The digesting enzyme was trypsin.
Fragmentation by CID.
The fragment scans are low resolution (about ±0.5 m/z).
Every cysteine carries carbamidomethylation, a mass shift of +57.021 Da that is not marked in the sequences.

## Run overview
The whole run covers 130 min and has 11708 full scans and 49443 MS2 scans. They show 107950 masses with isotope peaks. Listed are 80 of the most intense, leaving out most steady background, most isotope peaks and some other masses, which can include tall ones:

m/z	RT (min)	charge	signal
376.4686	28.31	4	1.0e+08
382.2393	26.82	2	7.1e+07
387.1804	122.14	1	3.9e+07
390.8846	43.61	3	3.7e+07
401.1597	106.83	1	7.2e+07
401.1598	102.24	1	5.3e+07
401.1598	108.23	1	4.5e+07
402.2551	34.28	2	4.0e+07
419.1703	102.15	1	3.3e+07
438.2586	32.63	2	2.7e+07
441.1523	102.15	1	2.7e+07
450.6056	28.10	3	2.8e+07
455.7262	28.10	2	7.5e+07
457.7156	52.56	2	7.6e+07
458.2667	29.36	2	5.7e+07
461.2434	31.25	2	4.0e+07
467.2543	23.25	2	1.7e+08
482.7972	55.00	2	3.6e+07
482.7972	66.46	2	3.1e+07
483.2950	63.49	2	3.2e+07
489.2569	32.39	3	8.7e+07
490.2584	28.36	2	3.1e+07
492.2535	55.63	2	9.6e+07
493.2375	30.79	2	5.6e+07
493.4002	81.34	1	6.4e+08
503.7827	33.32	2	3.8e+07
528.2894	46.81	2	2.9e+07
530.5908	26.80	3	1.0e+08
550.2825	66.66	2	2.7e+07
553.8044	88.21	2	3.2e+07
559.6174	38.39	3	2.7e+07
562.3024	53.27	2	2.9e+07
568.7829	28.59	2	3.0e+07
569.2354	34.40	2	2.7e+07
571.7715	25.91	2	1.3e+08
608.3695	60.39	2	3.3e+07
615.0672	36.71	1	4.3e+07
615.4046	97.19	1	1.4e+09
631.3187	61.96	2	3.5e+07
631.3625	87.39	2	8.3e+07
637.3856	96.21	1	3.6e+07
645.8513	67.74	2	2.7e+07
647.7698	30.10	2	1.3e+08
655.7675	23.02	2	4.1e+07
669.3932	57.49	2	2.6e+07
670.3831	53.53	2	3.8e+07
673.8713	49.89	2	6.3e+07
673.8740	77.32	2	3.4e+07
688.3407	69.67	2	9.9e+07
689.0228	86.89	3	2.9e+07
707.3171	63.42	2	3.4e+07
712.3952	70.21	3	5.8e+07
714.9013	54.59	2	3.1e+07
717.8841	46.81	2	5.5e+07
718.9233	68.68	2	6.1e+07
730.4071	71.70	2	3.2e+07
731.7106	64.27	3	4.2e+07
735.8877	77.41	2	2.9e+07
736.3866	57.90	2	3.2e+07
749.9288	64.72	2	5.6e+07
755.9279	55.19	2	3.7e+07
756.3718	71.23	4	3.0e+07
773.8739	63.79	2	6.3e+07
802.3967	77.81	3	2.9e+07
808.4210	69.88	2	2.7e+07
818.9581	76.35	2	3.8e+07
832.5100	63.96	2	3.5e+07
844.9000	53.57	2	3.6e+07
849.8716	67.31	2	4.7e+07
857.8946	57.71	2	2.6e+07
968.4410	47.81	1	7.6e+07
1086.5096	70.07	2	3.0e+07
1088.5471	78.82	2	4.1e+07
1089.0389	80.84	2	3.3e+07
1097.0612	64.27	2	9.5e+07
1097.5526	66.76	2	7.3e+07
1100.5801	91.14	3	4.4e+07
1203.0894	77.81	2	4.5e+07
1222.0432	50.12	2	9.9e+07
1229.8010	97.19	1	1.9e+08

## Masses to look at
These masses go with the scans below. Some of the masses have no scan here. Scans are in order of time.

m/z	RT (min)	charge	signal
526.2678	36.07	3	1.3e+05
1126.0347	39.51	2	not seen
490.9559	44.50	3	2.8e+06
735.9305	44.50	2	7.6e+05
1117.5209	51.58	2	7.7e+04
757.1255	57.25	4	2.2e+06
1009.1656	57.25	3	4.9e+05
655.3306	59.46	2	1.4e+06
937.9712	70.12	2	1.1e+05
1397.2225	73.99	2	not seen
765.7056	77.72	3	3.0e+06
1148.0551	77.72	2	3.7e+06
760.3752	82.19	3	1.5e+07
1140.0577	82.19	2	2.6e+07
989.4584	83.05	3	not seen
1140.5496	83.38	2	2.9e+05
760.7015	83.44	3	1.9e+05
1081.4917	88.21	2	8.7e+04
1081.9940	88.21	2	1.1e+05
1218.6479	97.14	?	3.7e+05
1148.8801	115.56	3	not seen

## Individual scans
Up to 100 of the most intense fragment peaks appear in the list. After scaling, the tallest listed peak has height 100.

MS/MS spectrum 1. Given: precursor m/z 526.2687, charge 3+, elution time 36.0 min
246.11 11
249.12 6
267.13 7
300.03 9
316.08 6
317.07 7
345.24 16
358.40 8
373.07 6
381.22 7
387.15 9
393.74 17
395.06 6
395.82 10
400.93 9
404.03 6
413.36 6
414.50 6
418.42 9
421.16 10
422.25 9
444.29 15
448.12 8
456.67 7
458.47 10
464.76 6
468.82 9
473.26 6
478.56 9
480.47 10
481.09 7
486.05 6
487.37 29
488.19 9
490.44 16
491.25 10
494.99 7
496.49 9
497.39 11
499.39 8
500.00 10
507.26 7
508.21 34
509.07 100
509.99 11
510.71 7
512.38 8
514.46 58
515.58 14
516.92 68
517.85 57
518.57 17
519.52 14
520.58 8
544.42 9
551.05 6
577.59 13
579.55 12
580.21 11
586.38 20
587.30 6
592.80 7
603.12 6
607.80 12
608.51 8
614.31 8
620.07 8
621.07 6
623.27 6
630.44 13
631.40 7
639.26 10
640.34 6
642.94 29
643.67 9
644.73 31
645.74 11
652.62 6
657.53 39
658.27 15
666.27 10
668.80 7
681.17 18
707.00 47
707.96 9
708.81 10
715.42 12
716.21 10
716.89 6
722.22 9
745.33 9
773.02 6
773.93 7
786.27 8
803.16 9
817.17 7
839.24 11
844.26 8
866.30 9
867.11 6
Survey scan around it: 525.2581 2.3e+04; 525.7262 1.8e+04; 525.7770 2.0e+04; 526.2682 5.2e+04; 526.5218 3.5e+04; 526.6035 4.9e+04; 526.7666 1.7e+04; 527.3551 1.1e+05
What it could be:
1. EGMTKDEAEQLVVK (confidence 90%)
Fragment ions: 246.11 = y(2), 345.24 = y(3), 393.74 = y(7)^2, 458.47 = y(4) or y(8)^2, 496.49 = b(9)^2, 586.38 = y(5), 587.30 = y(5) M+1, 630.44 = y(11)^2, 657.53 = b(12)-H2O^2, 666.27 = b(12)^2, 707.00 = b(13)-H2O^2, 715.42 = y(6)

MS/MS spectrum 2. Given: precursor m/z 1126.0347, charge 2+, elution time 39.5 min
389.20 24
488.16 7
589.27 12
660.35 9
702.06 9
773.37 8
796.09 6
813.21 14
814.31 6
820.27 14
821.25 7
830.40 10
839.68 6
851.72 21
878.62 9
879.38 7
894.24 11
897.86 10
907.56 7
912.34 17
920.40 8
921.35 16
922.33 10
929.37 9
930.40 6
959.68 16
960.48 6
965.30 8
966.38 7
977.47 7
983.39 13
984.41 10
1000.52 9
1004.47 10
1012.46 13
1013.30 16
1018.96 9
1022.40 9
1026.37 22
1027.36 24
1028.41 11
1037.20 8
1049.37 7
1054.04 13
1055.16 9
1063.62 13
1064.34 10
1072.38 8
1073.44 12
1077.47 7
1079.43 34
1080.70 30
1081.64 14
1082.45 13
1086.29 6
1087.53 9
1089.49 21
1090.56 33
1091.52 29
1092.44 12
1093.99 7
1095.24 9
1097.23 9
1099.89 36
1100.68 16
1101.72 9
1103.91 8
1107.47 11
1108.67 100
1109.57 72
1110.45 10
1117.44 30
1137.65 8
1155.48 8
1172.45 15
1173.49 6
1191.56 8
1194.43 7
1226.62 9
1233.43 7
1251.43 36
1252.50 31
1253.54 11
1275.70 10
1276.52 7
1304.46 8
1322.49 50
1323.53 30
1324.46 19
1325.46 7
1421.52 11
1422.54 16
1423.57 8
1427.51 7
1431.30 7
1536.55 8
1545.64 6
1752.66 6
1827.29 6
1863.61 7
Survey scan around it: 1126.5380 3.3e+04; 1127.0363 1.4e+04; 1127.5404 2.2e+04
What it could be:
1. QVANSTNDVAGDGTTCATVLTR (confidence 99%)
Fragment ions: 389.20 = y(3), 488.16 = y(4), 589.27 = y(5), 660.35 = y(6), 813.21 = b(8)-NH3, 814.31 = b(8)-NH3 M+1, 820.27 = y(7), 821.25 = y(7) M+1, 830.40 = b(8), 912.34 = b(9)-NH3, 921.35 = y(8), 922.33 = y(8) M+1, 929.37 = b(9), 930.40 = b(9) M+1, 983.39 = b(10)-NH3, 1012.46 = y(20)^2, 1022.40 = y(9), 1079.43 = y(10), 1155.48 = b(12)-NH3, 1172.45 = b(12), 1173.49 = b(12) M+1, 1194.43 = y(11), 1233.43 = y(12)-H2O, 1251.43 = y(12), 1252.50 = y(12) M+1, 1304.46 = y(13)-H2O, 1322.49 = y(13), 1323.53 = y(13) M+1, 1421.52 = y(14), 1536.55 = y(15)

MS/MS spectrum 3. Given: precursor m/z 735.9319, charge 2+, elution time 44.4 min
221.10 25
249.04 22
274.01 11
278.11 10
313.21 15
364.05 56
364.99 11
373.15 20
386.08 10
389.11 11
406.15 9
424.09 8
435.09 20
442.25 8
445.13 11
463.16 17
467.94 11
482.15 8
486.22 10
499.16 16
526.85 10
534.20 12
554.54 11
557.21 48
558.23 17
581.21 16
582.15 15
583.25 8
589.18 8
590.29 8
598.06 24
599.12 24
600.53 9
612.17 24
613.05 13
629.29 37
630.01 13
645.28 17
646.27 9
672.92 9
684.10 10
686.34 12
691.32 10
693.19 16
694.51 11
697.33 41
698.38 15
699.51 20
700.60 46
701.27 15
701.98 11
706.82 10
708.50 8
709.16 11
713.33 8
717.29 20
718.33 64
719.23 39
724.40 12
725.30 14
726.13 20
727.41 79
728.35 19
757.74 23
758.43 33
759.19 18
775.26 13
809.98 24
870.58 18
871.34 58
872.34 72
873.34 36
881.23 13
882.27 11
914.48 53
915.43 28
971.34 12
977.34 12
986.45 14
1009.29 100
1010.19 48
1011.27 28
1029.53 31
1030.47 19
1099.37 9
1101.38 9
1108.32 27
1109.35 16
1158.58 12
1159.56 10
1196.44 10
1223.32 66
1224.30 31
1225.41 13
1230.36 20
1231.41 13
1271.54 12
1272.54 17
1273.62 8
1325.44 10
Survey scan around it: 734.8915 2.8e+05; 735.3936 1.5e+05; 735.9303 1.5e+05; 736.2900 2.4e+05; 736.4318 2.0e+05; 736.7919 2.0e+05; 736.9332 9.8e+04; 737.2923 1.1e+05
What it could be:
1. AKLEN[Deamidated]GVLTVNLAK (confidence 99%)
Fragment ions: 313.21 = b(3), 424.09 = b(4)-H2O, 442.25 = b(4), 445.13 = y(4), 557.21 = b(5), 558.23 = b(5) M+1, 645.28 = y(6), 646.27 = y(6) M+1, 700.60 = y(13)^2, 713.33 = b(7), 758.43 = y(7), 914.48 = y(9), 915.43 = y(9) M+1, 1029.53 = y(10), 1030.47 = y(10) M+1, 1158.58 = y(11), 1159.56 = y(11) M+1, 1271.54 = y(12)

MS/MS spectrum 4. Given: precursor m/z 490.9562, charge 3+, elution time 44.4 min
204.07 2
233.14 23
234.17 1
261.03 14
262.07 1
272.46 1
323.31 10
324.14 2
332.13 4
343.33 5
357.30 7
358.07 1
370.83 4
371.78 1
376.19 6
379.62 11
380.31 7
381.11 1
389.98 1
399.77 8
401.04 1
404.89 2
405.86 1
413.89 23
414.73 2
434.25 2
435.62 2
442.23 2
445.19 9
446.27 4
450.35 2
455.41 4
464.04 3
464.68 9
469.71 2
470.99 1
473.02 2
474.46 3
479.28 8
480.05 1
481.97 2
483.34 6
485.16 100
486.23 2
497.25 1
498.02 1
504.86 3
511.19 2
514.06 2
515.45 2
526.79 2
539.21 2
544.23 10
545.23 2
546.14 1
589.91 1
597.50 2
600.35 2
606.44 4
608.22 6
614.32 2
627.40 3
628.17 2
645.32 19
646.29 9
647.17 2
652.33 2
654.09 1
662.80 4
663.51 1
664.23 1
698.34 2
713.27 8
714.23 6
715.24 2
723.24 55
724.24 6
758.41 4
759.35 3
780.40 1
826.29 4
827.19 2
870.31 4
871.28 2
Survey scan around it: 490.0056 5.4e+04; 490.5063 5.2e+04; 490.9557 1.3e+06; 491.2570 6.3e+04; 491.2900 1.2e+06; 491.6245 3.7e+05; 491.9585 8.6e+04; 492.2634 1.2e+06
Same neutral mass as scan 3, in a different charge state and at about the same time. Recurring here: scan 3's b(7), y(4), y(6) and y(7).
What it could be:
1. AKLEN[Deamidated]GVLTVNLAK (confidence 95%)
Fragment ions: 323.31 = y(6)^2, 357.30 = b(7)^2, 379.62 = y(7)^2, 413.89 = b(8)^2, 445.19 = y(4), 464.68 = b(9)^2, 485.16 = precursor-H2O^3, 539.21 = b(5)-H2O, 544.23 = y(5), 545.23 = y(5) M+1, 614.32 = b(6), 645.32 = y(6), 646.29 = y(6) M+1, 662.80 = b(13)^2, 713.27 = b(7), 758.41 = y(7)

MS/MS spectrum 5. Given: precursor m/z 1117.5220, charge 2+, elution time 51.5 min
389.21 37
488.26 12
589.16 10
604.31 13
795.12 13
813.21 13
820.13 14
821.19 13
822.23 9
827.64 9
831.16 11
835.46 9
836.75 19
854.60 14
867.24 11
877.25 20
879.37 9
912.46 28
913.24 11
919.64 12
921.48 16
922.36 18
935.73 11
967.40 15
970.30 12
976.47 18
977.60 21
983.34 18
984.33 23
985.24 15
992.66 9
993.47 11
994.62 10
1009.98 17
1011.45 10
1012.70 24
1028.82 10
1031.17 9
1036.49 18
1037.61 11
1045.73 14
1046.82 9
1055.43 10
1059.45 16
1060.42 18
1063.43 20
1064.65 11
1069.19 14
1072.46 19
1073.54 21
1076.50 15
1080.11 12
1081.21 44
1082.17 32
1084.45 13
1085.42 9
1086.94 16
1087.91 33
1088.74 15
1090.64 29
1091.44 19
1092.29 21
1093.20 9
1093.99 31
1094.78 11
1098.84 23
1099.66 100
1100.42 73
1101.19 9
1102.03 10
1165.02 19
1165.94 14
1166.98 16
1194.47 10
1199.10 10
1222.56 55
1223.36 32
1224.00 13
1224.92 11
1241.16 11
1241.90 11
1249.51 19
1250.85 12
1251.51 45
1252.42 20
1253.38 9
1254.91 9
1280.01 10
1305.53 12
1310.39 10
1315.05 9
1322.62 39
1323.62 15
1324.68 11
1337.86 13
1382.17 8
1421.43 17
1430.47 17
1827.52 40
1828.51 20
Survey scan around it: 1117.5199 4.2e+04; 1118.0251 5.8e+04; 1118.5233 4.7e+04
Against scan 2, this peptide measures about 17.03 Da lighter. Shared peaks include that scan's y(3), y(4), y(8), y(12), y(13) and y(20)^2. Shifted by that mass: that scan's b(8) to 813.21, b(9) to 912.46.
What it could be:
1. [Gln->pyro-Glu]-QVANSTNDVAGDGTTCATVLTR (confidence 99%)
Fragment ions: 389.21 = y(3), 488.26 = y(4), 813.21 = b(8), 912.46 = b(9), 921.48 = y(8), 983.34 = b(10), 1012.70 = y(20)^2, 1194.47 = y(11) or b(13)-H2O, 1251.51 = y(12), 1252.42 = y(12) M+1, 1322.62 = y(13), 1323.62 = y(13) M+1

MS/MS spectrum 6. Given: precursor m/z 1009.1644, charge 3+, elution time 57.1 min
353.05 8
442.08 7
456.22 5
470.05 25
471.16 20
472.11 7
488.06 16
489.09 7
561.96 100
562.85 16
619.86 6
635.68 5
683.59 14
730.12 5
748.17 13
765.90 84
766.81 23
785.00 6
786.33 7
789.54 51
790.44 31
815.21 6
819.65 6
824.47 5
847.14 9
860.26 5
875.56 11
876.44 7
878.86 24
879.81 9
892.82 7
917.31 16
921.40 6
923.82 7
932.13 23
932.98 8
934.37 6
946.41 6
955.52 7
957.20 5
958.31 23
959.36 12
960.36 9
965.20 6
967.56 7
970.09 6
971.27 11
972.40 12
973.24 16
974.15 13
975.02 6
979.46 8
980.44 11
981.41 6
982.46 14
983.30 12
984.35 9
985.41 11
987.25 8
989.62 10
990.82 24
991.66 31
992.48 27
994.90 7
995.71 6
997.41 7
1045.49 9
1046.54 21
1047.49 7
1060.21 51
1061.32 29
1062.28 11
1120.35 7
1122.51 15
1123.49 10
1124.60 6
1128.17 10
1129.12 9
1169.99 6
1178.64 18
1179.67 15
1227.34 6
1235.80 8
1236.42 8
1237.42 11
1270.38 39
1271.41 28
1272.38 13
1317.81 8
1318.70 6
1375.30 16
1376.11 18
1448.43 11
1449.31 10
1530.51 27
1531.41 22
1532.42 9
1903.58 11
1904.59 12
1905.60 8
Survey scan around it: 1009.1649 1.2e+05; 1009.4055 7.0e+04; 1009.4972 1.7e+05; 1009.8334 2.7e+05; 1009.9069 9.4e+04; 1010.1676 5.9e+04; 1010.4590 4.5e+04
What it could be:
1. IYDYDTYNDLGDPDKDPALARPVLGTK (confidence 99%)
Fragment ions: 456.22 = y(13)^3, 561.96 = y(11)^2, 683.59 = y(13)^2, 786.33 = y(22)^3, 789.54 = y(15)^2, 847.14 = y(16)^2, 875.56 = y(17)^2, 878.86 = y(24)^3, 917.31 = y(25)^3 or b(7)-NH3, 932.13 = y(18)^2, 934.37 = b(7), 989.62 = y(19)^2, 1046.54 = y(20)^2, 1122.51 = y(11), 1123.49 = y(11) M+1, 1128.17 = y(21)^2, 1178.64 = y(22)^2, 1236.42 = y(23)^2, 1317.81 = y(24)^2, 1375.30 = y(25)^2, 1448.43 = b(12) or y(26)-NH3^2

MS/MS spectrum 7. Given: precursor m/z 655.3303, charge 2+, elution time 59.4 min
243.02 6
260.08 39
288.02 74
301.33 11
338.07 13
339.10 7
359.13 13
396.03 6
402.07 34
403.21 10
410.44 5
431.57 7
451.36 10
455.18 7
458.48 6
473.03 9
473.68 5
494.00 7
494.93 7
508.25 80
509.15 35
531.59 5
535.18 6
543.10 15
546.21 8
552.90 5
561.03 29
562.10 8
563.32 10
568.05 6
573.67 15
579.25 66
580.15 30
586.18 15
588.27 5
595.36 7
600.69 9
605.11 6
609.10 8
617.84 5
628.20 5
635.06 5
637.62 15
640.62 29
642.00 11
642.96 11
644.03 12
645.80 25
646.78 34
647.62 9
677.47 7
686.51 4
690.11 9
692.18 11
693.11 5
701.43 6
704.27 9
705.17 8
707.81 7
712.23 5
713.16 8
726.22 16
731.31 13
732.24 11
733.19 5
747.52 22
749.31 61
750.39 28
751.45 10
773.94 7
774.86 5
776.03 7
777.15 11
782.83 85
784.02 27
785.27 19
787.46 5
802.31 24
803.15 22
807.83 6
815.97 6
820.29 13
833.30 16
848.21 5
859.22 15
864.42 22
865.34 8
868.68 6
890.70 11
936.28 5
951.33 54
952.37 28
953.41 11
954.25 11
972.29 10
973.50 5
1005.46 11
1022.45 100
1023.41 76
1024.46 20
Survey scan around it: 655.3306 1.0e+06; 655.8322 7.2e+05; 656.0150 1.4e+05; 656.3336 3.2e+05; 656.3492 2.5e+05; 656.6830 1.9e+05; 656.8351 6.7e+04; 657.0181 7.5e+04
What it could be:
1. TWASDGLAGLYR (confidence 75%)
2. TWASDGIAGLYR (confidence 20%)
Fragment ions (first sequence): 260.08 = a(2), 288.02 = b(2), 338.07 = y(2), 359.13 = b(3), 508.25 = y(4), 509.15 = y(4) M+1, 543.10 = b(5)-H2O, 561.03 = b(5), 562.10 = b(5) M+1, 579.25 = y(5), 580.15 = y(5) M+1, 713.16 = b(7)-H2O, 731.31 = b(7), 749.31 = y(7), 750.39 = y(7) M+1, 802.31 = b(8), 864.42 = y(8), 865.34 = y(8) M+1, 951.33 = y(9), 952.37 = y(9) M+1, 1005.46 = y(10)-NH3, 1022.45 = y(10), 1023.41 = y(10) M+1

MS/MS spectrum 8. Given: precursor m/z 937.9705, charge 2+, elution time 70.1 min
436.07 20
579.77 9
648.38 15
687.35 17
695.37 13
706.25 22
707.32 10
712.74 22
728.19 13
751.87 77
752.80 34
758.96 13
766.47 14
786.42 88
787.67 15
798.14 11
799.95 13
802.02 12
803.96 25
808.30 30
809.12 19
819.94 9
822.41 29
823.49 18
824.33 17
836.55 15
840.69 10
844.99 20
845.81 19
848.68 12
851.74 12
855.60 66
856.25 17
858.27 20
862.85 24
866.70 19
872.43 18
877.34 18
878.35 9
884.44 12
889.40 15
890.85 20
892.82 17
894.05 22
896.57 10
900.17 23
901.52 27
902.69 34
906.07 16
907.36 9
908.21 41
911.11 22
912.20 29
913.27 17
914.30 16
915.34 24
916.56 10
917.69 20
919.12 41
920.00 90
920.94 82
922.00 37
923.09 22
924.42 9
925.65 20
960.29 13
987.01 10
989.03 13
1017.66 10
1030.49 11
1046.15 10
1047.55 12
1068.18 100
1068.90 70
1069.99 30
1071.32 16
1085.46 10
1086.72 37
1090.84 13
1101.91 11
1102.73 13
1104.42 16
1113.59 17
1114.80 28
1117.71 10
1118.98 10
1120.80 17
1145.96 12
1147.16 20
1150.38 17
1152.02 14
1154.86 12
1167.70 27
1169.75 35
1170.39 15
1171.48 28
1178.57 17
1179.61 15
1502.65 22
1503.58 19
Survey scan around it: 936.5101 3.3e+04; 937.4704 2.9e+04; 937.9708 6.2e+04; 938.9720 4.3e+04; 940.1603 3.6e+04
What it could be:
1. GESVPLDFDGPILVCTR (confidence 90%)
Fragment ions: 436.07 = y(3), 648.38 = y(5), 751.87 = y(13)^2, 915.34 = y(8), 960.29 = b(9), 1030.49 = y(9), 1502.65 = y(13), 1503.58 = y(13) M+1

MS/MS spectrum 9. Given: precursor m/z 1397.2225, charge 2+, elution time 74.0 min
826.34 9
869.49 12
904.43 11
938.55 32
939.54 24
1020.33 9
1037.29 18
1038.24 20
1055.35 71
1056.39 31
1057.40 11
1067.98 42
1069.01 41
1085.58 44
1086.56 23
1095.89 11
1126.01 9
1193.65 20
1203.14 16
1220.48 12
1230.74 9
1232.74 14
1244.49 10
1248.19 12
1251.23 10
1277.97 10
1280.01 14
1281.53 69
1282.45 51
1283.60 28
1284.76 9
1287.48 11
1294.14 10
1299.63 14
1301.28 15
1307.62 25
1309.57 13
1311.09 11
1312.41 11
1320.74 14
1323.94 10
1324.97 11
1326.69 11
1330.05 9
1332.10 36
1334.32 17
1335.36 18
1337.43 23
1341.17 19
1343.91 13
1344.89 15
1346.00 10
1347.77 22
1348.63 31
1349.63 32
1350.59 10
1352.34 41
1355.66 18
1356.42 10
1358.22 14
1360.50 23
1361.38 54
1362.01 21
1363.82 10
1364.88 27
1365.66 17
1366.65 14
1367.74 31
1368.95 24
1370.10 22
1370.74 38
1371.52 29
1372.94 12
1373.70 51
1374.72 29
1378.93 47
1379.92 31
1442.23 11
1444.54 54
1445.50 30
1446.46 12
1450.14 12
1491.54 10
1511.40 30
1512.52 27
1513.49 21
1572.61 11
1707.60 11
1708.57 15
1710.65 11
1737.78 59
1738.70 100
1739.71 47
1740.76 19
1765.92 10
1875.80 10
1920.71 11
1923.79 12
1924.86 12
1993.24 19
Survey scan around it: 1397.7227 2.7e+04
What it could be:
1. ALQTEDPNWPPVYPVGPIIQSAQSGK with an M+1 precursor (confidence 60%)
2. anything else (confidence 40%)
Fragment ions: 869.49 = y(17)^2 or b(8), 1037.29 = b(9)-H2O, 1038.24 = b(9)-NH3, 1055.35 = b(9), 1056.39 = b(9) M+1, 1067.98 = y(20)^2, 1085.58 = y(11), 1086.56 = y(11) M+1, 1281.53 = y(13), 1282.45 = y(13) M+1, 1348.63 = b(12), 1349.63 = b(12) M+1, 1361.38 = y(25)^2, 1444.54 = y(14), 1445.50 = y(14) M+1, 1511.40 = b(13), 1512.52 = b(13) M+1, 1707.60 = b(15), 1737.78 = y(17), 1923.79 = y(18), 1924.86 = y(18) M+1

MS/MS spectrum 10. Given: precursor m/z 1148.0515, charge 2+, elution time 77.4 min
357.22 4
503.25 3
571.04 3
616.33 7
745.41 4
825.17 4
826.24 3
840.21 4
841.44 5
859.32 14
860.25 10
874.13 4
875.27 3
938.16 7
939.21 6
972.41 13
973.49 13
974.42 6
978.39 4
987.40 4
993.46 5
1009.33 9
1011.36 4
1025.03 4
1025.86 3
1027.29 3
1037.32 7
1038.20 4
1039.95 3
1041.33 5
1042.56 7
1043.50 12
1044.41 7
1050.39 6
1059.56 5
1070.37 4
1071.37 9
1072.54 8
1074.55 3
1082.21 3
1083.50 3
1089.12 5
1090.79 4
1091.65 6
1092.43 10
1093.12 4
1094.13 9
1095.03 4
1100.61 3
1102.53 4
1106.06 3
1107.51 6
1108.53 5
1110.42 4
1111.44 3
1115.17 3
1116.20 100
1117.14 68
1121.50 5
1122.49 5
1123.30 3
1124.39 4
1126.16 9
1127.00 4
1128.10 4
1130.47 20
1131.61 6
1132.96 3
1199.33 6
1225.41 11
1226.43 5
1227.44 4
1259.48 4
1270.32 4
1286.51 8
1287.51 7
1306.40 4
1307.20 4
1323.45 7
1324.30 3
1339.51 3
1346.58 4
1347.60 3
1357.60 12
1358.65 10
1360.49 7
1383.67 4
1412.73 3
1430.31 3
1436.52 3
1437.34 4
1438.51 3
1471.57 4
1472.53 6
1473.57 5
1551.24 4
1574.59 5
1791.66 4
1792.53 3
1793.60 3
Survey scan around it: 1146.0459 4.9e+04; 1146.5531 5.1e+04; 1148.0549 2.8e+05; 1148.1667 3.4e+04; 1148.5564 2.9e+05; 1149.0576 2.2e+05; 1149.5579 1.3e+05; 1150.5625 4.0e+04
What it could be:
1. LPM[Oxidation]FGCTDASQVLNELQEVK (confidence 99%)
Fragment ions: 503.25 = y(4), 616.33 = y(5), 745.41 = y(6), 859.32 = y(7), 972.41 = y(8), 1009.33 = b(9), 1071.37 = y(9), 1072.54 = y(9) M+1, 1286.51 = y(11), 1287.51 = y(11) M+1, 1306.40 = b(12)-NH3, 1307.20 = b(12)-NH3 M+1, 1323.45 = b(12), 1324.30 = b(12) M+1, 1339.51 = y(12)-H2O, 1357.60 = y(12), 1358.65 = y(12) M+1, 1436.52 = b(13)

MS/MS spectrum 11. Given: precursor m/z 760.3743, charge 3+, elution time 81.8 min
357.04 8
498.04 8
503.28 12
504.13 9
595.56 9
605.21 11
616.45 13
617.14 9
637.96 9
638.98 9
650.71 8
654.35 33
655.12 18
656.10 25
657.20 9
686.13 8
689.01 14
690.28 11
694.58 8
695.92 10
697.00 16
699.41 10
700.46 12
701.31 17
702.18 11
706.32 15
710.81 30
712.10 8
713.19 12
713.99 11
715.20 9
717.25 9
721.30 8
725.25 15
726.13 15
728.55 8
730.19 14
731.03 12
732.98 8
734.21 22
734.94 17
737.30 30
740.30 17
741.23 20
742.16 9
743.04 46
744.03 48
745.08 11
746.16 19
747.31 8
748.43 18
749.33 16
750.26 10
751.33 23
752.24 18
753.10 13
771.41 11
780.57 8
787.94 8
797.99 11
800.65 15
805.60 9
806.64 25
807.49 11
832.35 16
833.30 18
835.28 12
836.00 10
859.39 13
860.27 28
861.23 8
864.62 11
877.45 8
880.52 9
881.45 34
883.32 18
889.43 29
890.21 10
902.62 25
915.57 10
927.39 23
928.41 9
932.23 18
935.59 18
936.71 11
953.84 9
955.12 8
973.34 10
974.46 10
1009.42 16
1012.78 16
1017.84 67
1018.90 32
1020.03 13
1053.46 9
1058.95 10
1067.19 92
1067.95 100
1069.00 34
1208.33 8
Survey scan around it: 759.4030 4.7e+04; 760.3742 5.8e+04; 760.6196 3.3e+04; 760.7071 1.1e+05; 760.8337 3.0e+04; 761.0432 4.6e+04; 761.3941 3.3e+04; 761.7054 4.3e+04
Against scan 10, this peptide measures about 15.99 Da lighter. Shared peaks include that scan's y(4), y(5) and y(7).
What it could be:
1. LPMFGCTDASQVLNELQEVK (confidence 90%)
Fragment ions: 503.28 = y(4), 616.45 = y(5), 654.35 = b(12)^2, 706.32 = b(6), 710.81 = b(13)^2, 832.35 = b(15)^2, 859.39 = y(7), 1017.84 = b(18)^2, 1067.19 = b(19)^2, 1208.33 = b(11)

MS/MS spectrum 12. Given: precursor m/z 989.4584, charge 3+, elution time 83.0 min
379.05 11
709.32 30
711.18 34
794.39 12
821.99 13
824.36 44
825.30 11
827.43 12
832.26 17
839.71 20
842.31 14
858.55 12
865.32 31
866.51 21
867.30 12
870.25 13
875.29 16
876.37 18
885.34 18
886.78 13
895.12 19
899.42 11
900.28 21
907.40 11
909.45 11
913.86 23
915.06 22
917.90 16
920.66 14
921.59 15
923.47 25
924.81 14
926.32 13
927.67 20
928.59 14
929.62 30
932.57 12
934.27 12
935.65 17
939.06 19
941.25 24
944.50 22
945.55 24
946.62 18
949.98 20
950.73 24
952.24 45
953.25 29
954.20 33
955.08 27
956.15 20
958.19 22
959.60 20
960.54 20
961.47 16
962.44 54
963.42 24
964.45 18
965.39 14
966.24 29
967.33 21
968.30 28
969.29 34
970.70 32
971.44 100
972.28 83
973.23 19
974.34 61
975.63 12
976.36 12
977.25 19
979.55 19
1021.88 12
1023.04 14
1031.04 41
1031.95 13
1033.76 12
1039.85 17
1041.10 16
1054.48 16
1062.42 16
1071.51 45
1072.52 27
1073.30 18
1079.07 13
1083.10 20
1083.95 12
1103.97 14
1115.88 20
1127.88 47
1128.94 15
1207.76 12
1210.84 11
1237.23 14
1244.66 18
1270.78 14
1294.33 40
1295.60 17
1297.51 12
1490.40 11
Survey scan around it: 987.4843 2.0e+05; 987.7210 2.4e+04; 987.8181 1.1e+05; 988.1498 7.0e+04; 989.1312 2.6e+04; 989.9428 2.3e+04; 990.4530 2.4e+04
What it could be:
1. ADVTEGPDKLAEAIDDDSEAVICATGFR with an M+1 precursor (confidence 75%)
2. anything else (confidence 25%)
Fragment ions: 379.05 = y(3), 711.18 = y(6), 824.36 = y(7), 825.30 = y(7) M+1, 923.47 = y(8), 970.70 = y(18)^2, 1021.88 = b(20)^2, 1071.51 = b(21)^2, 1127.88 = b(22)^2, 1294.33 = b(25)^2, 1297.51 = b(13)

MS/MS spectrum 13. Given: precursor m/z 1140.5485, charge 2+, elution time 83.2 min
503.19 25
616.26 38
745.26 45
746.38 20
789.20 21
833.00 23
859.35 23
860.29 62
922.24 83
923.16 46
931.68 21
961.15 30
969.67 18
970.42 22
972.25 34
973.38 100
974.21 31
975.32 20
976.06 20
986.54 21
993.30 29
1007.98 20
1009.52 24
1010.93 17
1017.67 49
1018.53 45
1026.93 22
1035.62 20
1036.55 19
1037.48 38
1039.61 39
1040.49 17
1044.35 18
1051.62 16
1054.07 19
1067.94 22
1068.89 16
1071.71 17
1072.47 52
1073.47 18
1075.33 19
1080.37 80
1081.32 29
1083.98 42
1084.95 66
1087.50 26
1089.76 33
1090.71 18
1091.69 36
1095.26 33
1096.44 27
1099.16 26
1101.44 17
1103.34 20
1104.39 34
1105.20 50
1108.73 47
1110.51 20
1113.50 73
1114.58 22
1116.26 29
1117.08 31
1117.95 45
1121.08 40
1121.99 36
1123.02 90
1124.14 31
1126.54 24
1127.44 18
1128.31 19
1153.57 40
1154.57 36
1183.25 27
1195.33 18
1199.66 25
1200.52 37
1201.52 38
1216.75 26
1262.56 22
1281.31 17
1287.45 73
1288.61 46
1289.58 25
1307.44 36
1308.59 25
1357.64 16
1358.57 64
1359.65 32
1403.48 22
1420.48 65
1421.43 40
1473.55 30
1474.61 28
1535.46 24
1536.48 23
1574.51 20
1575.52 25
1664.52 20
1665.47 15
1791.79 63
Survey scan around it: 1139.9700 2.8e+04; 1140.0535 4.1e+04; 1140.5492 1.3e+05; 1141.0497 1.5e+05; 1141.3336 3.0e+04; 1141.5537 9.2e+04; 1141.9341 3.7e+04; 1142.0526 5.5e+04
Relative to scan 10, the neutral mass is about 15.01 Da lighter. The peaks in common include that scan's y(4), y(5) and y(6).
What it could be:
1. LPMFGCTDASQVLN[Deamidated]ELQEVK (confidence 90%)
Fragment ions: 503.19 = y(4), 616.26 = y(5), 745.26 = y(6), 746.38 = y(6) M+1, 789.20 = b(7)-H2O, 860.29 = y(7), 922.24 = b(8), 923.16 = b(8) M+1, 973.38 = y(8), 974.21 = y(8) M+1, 993.30 = b(9), 1035.62 = y(18)^2, 1072.47 = y(9), 1073.47 = y(9) M+1, 1080.37 = b(10), 1081.32 = b(10) M+1, 1083.98 = y(19)^2, 1200.52 = y(10), 1287.45 = y(11), 1288.61 = y(11) M+1, 1307.44 = b(12), 1308.59 = b(12) M+1, 1358.57 = y(12), 1359.65 = y(12) M+1, 1403.48 = b(13)-NH3, 1420.48 = b(13), 1421.43 = b(13) M+1, 1473.55 = y(13), 1474.61 = y(13) M+1, 1535.46 = b(14), 1536.48 = b(14) M+1, 1664.52 = b(15), 1665.47 = b(15) M+1, 1791.79 = y(16)

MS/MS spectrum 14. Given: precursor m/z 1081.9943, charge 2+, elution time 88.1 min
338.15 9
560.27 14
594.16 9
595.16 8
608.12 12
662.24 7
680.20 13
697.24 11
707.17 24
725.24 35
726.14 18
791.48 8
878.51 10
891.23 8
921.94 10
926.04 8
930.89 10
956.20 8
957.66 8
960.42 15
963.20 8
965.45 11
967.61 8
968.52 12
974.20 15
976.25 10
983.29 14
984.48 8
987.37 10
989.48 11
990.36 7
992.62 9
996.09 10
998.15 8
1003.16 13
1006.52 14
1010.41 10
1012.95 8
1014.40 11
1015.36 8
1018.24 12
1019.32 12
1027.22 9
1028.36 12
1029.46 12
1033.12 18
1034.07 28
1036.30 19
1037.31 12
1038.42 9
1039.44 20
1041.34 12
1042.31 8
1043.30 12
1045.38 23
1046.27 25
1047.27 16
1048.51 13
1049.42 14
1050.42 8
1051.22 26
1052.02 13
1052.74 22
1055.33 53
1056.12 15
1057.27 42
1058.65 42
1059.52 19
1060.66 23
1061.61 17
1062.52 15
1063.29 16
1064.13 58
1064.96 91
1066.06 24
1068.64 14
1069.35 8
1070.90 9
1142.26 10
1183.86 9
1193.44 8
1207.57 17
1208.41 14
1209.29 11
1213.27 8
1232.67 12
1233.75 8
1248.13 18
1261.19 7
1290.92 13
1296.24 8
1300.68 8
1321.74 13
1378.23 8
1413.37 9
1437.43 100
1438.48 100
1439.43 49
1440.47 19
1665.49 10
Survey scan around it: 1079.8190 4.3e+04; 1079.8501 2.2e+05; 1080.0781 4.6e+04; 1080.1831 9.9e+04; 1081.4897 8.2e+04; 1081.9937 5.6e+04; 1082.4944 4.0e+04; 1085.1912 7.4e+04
What it could be:
1. FSYVDIPEDLQEMAADYR with an M+1 precursor (confidence 65%)
2. anything else (confidence 35%)
Fragment ions: 338.15 = y(2), 594.16 = b(5)-H2O, 697.24 = a(6), 707.17 = b(6)-H2O, 725.24 = b(6), 983.29 = y(8), 984.48 = y(8) M+1, 1193.44 = y(10)-H2O, 1437.43 = y(12), 1438.48 = y(12) M+1, 1665.49 = y(14)

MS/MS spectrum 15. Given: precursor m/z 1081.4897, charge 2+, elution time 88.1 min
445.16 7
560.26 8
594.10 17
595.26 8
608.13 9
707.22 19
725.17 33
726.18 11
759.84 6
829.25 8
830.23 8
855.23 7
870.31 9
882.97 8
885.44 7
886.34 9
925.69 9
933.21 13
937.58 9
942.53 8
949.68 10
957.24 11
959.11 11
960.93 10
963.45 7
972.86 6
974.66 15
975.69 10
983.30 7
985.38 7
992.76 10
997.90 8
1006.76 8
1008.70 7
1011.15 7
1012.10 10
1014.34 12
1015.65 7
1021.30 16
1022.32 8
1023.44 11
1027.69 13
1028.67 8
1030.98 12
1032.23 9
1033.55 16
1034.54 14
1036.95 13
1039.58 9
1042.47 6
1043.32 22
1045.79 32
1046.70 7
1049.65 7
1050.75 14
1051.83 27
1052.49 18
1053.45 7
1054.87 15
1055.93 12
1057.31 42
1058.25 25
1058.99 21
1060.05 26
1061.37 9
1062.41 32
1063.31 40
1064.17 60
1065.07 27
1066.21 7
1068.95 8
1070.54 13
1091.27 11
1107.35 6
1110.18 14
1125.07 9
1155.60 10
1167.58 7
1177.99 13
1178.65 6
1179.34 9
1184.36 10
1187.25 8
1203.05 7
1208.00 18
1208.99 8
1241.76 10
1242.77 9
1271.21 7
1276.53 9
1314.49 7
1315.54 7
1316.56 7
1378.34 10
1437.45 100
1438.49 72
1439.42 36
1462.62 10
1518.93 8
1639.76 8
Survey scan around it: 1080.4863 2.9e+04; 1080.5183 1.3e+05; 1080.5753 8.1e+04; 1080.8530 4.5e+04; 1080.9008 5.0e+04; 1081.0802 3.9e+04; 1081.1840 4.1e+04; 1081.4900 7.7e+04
What it could be:
1. FSYVDIPEDLQEMAADYR (confidence 60%)
2. anything else (confidence 40%)
Fragment ions: 707.22 = b(6)-H2O, 725.17 = b(6), 855.23 = y(7), 882.97 = y(15)^2, 983.30 = y(8), 1437.45 = y(12), 1438.49 = y(12) M+1

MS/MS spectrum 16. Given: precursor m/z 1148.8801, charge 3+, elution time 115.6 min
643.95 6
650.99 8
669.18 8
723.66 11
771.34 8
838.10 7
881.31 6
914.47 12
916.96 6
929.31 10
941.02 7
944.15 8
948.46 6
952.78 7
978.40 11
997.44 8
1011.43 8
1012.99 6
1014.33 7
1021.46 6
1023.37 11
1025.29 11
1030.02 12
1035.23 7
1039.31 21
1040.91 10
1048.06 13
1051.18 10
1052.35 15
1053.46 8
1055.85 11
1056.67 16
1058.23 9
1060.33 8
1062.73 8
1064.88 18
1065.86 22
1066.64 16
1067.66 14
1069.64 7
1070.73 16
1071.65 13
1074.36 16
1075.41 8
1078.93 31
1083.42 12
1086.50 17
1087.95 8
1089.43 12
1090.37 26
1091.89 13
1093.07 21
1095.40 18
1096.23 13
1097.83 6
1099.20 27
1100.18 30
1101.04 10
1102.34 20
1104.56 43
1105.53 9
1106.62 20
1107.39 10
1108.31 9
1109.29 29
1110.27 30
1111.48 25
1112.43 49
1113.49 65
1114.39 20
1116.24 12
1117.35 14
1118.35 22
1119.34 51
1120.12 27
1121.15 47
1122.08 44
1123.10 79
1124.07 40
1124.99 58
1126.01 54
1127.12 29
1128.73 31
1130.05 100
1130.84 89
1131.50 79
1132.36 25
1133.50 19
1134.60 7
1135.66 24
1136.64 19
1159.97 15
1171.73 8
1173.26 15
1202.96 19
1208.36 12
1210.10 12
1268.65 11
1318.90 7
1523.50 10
What it could be: none found

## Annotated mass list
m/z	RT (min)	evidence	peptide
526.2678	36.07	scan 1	EGMTKDEAEQLVVK
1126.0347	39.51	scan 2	QVANSTNDVAGDGTTCATVLTR
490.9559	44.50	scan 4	AKLEN[Deamidated]GVLTVNLAK
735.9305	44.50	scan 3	AKLEN[Deamidated]GVLTVNLAK
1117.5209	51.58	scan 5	[Gln->pyro-Glu]-QVANSTNDVAGDGTTCATVLTR
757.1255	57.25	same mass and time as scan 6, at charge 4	IYDYDTYNDLGDPDKDPALARPVLGTK
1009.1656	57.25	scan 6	IYDYDTYNDLGDPDKDPALARPVLGTK
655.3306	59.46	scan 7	TWASDGLAGLYR (I or L uncertain)
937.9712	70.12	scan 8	GESVPLDFDGPILVCTR
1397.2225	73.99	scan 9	ALQTEDPNWPPVYPVGPIIQSAQSGK with an M+1 precursor (uncertain)
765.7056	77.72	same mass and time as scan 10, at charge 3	LPM[Oxidation]FGCTDASQVLNELQEVK
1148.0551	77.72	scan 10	LPM[Oxidation]FGCTDASQVLNELQEVK
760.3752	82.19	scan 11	LPMFGCTDASQVLNELQEVK
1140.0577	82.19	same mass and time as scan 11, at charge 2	LPMFGCTDASQVLNELQEVK
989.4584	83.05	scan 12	ADVTEGPDKLAEAIDDDSEAVICATGFR with an M+1 precursor (uncertain)
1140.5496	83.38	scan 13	LPMFGCTDASQVLN[Deamidated]ELQEVK
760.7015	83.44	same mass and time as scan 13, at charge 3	LPMFGCTDASQVLN[Deamidated]ELQEVK
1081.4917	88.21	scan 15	FSYVDIPEDLQEMAADYR (uncertain)
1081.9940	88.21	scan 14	FSYVDIPEDLQEMAADYR with an M+1 precursor (uncertain)
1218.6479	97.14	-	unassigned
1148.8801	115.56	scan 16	unassigned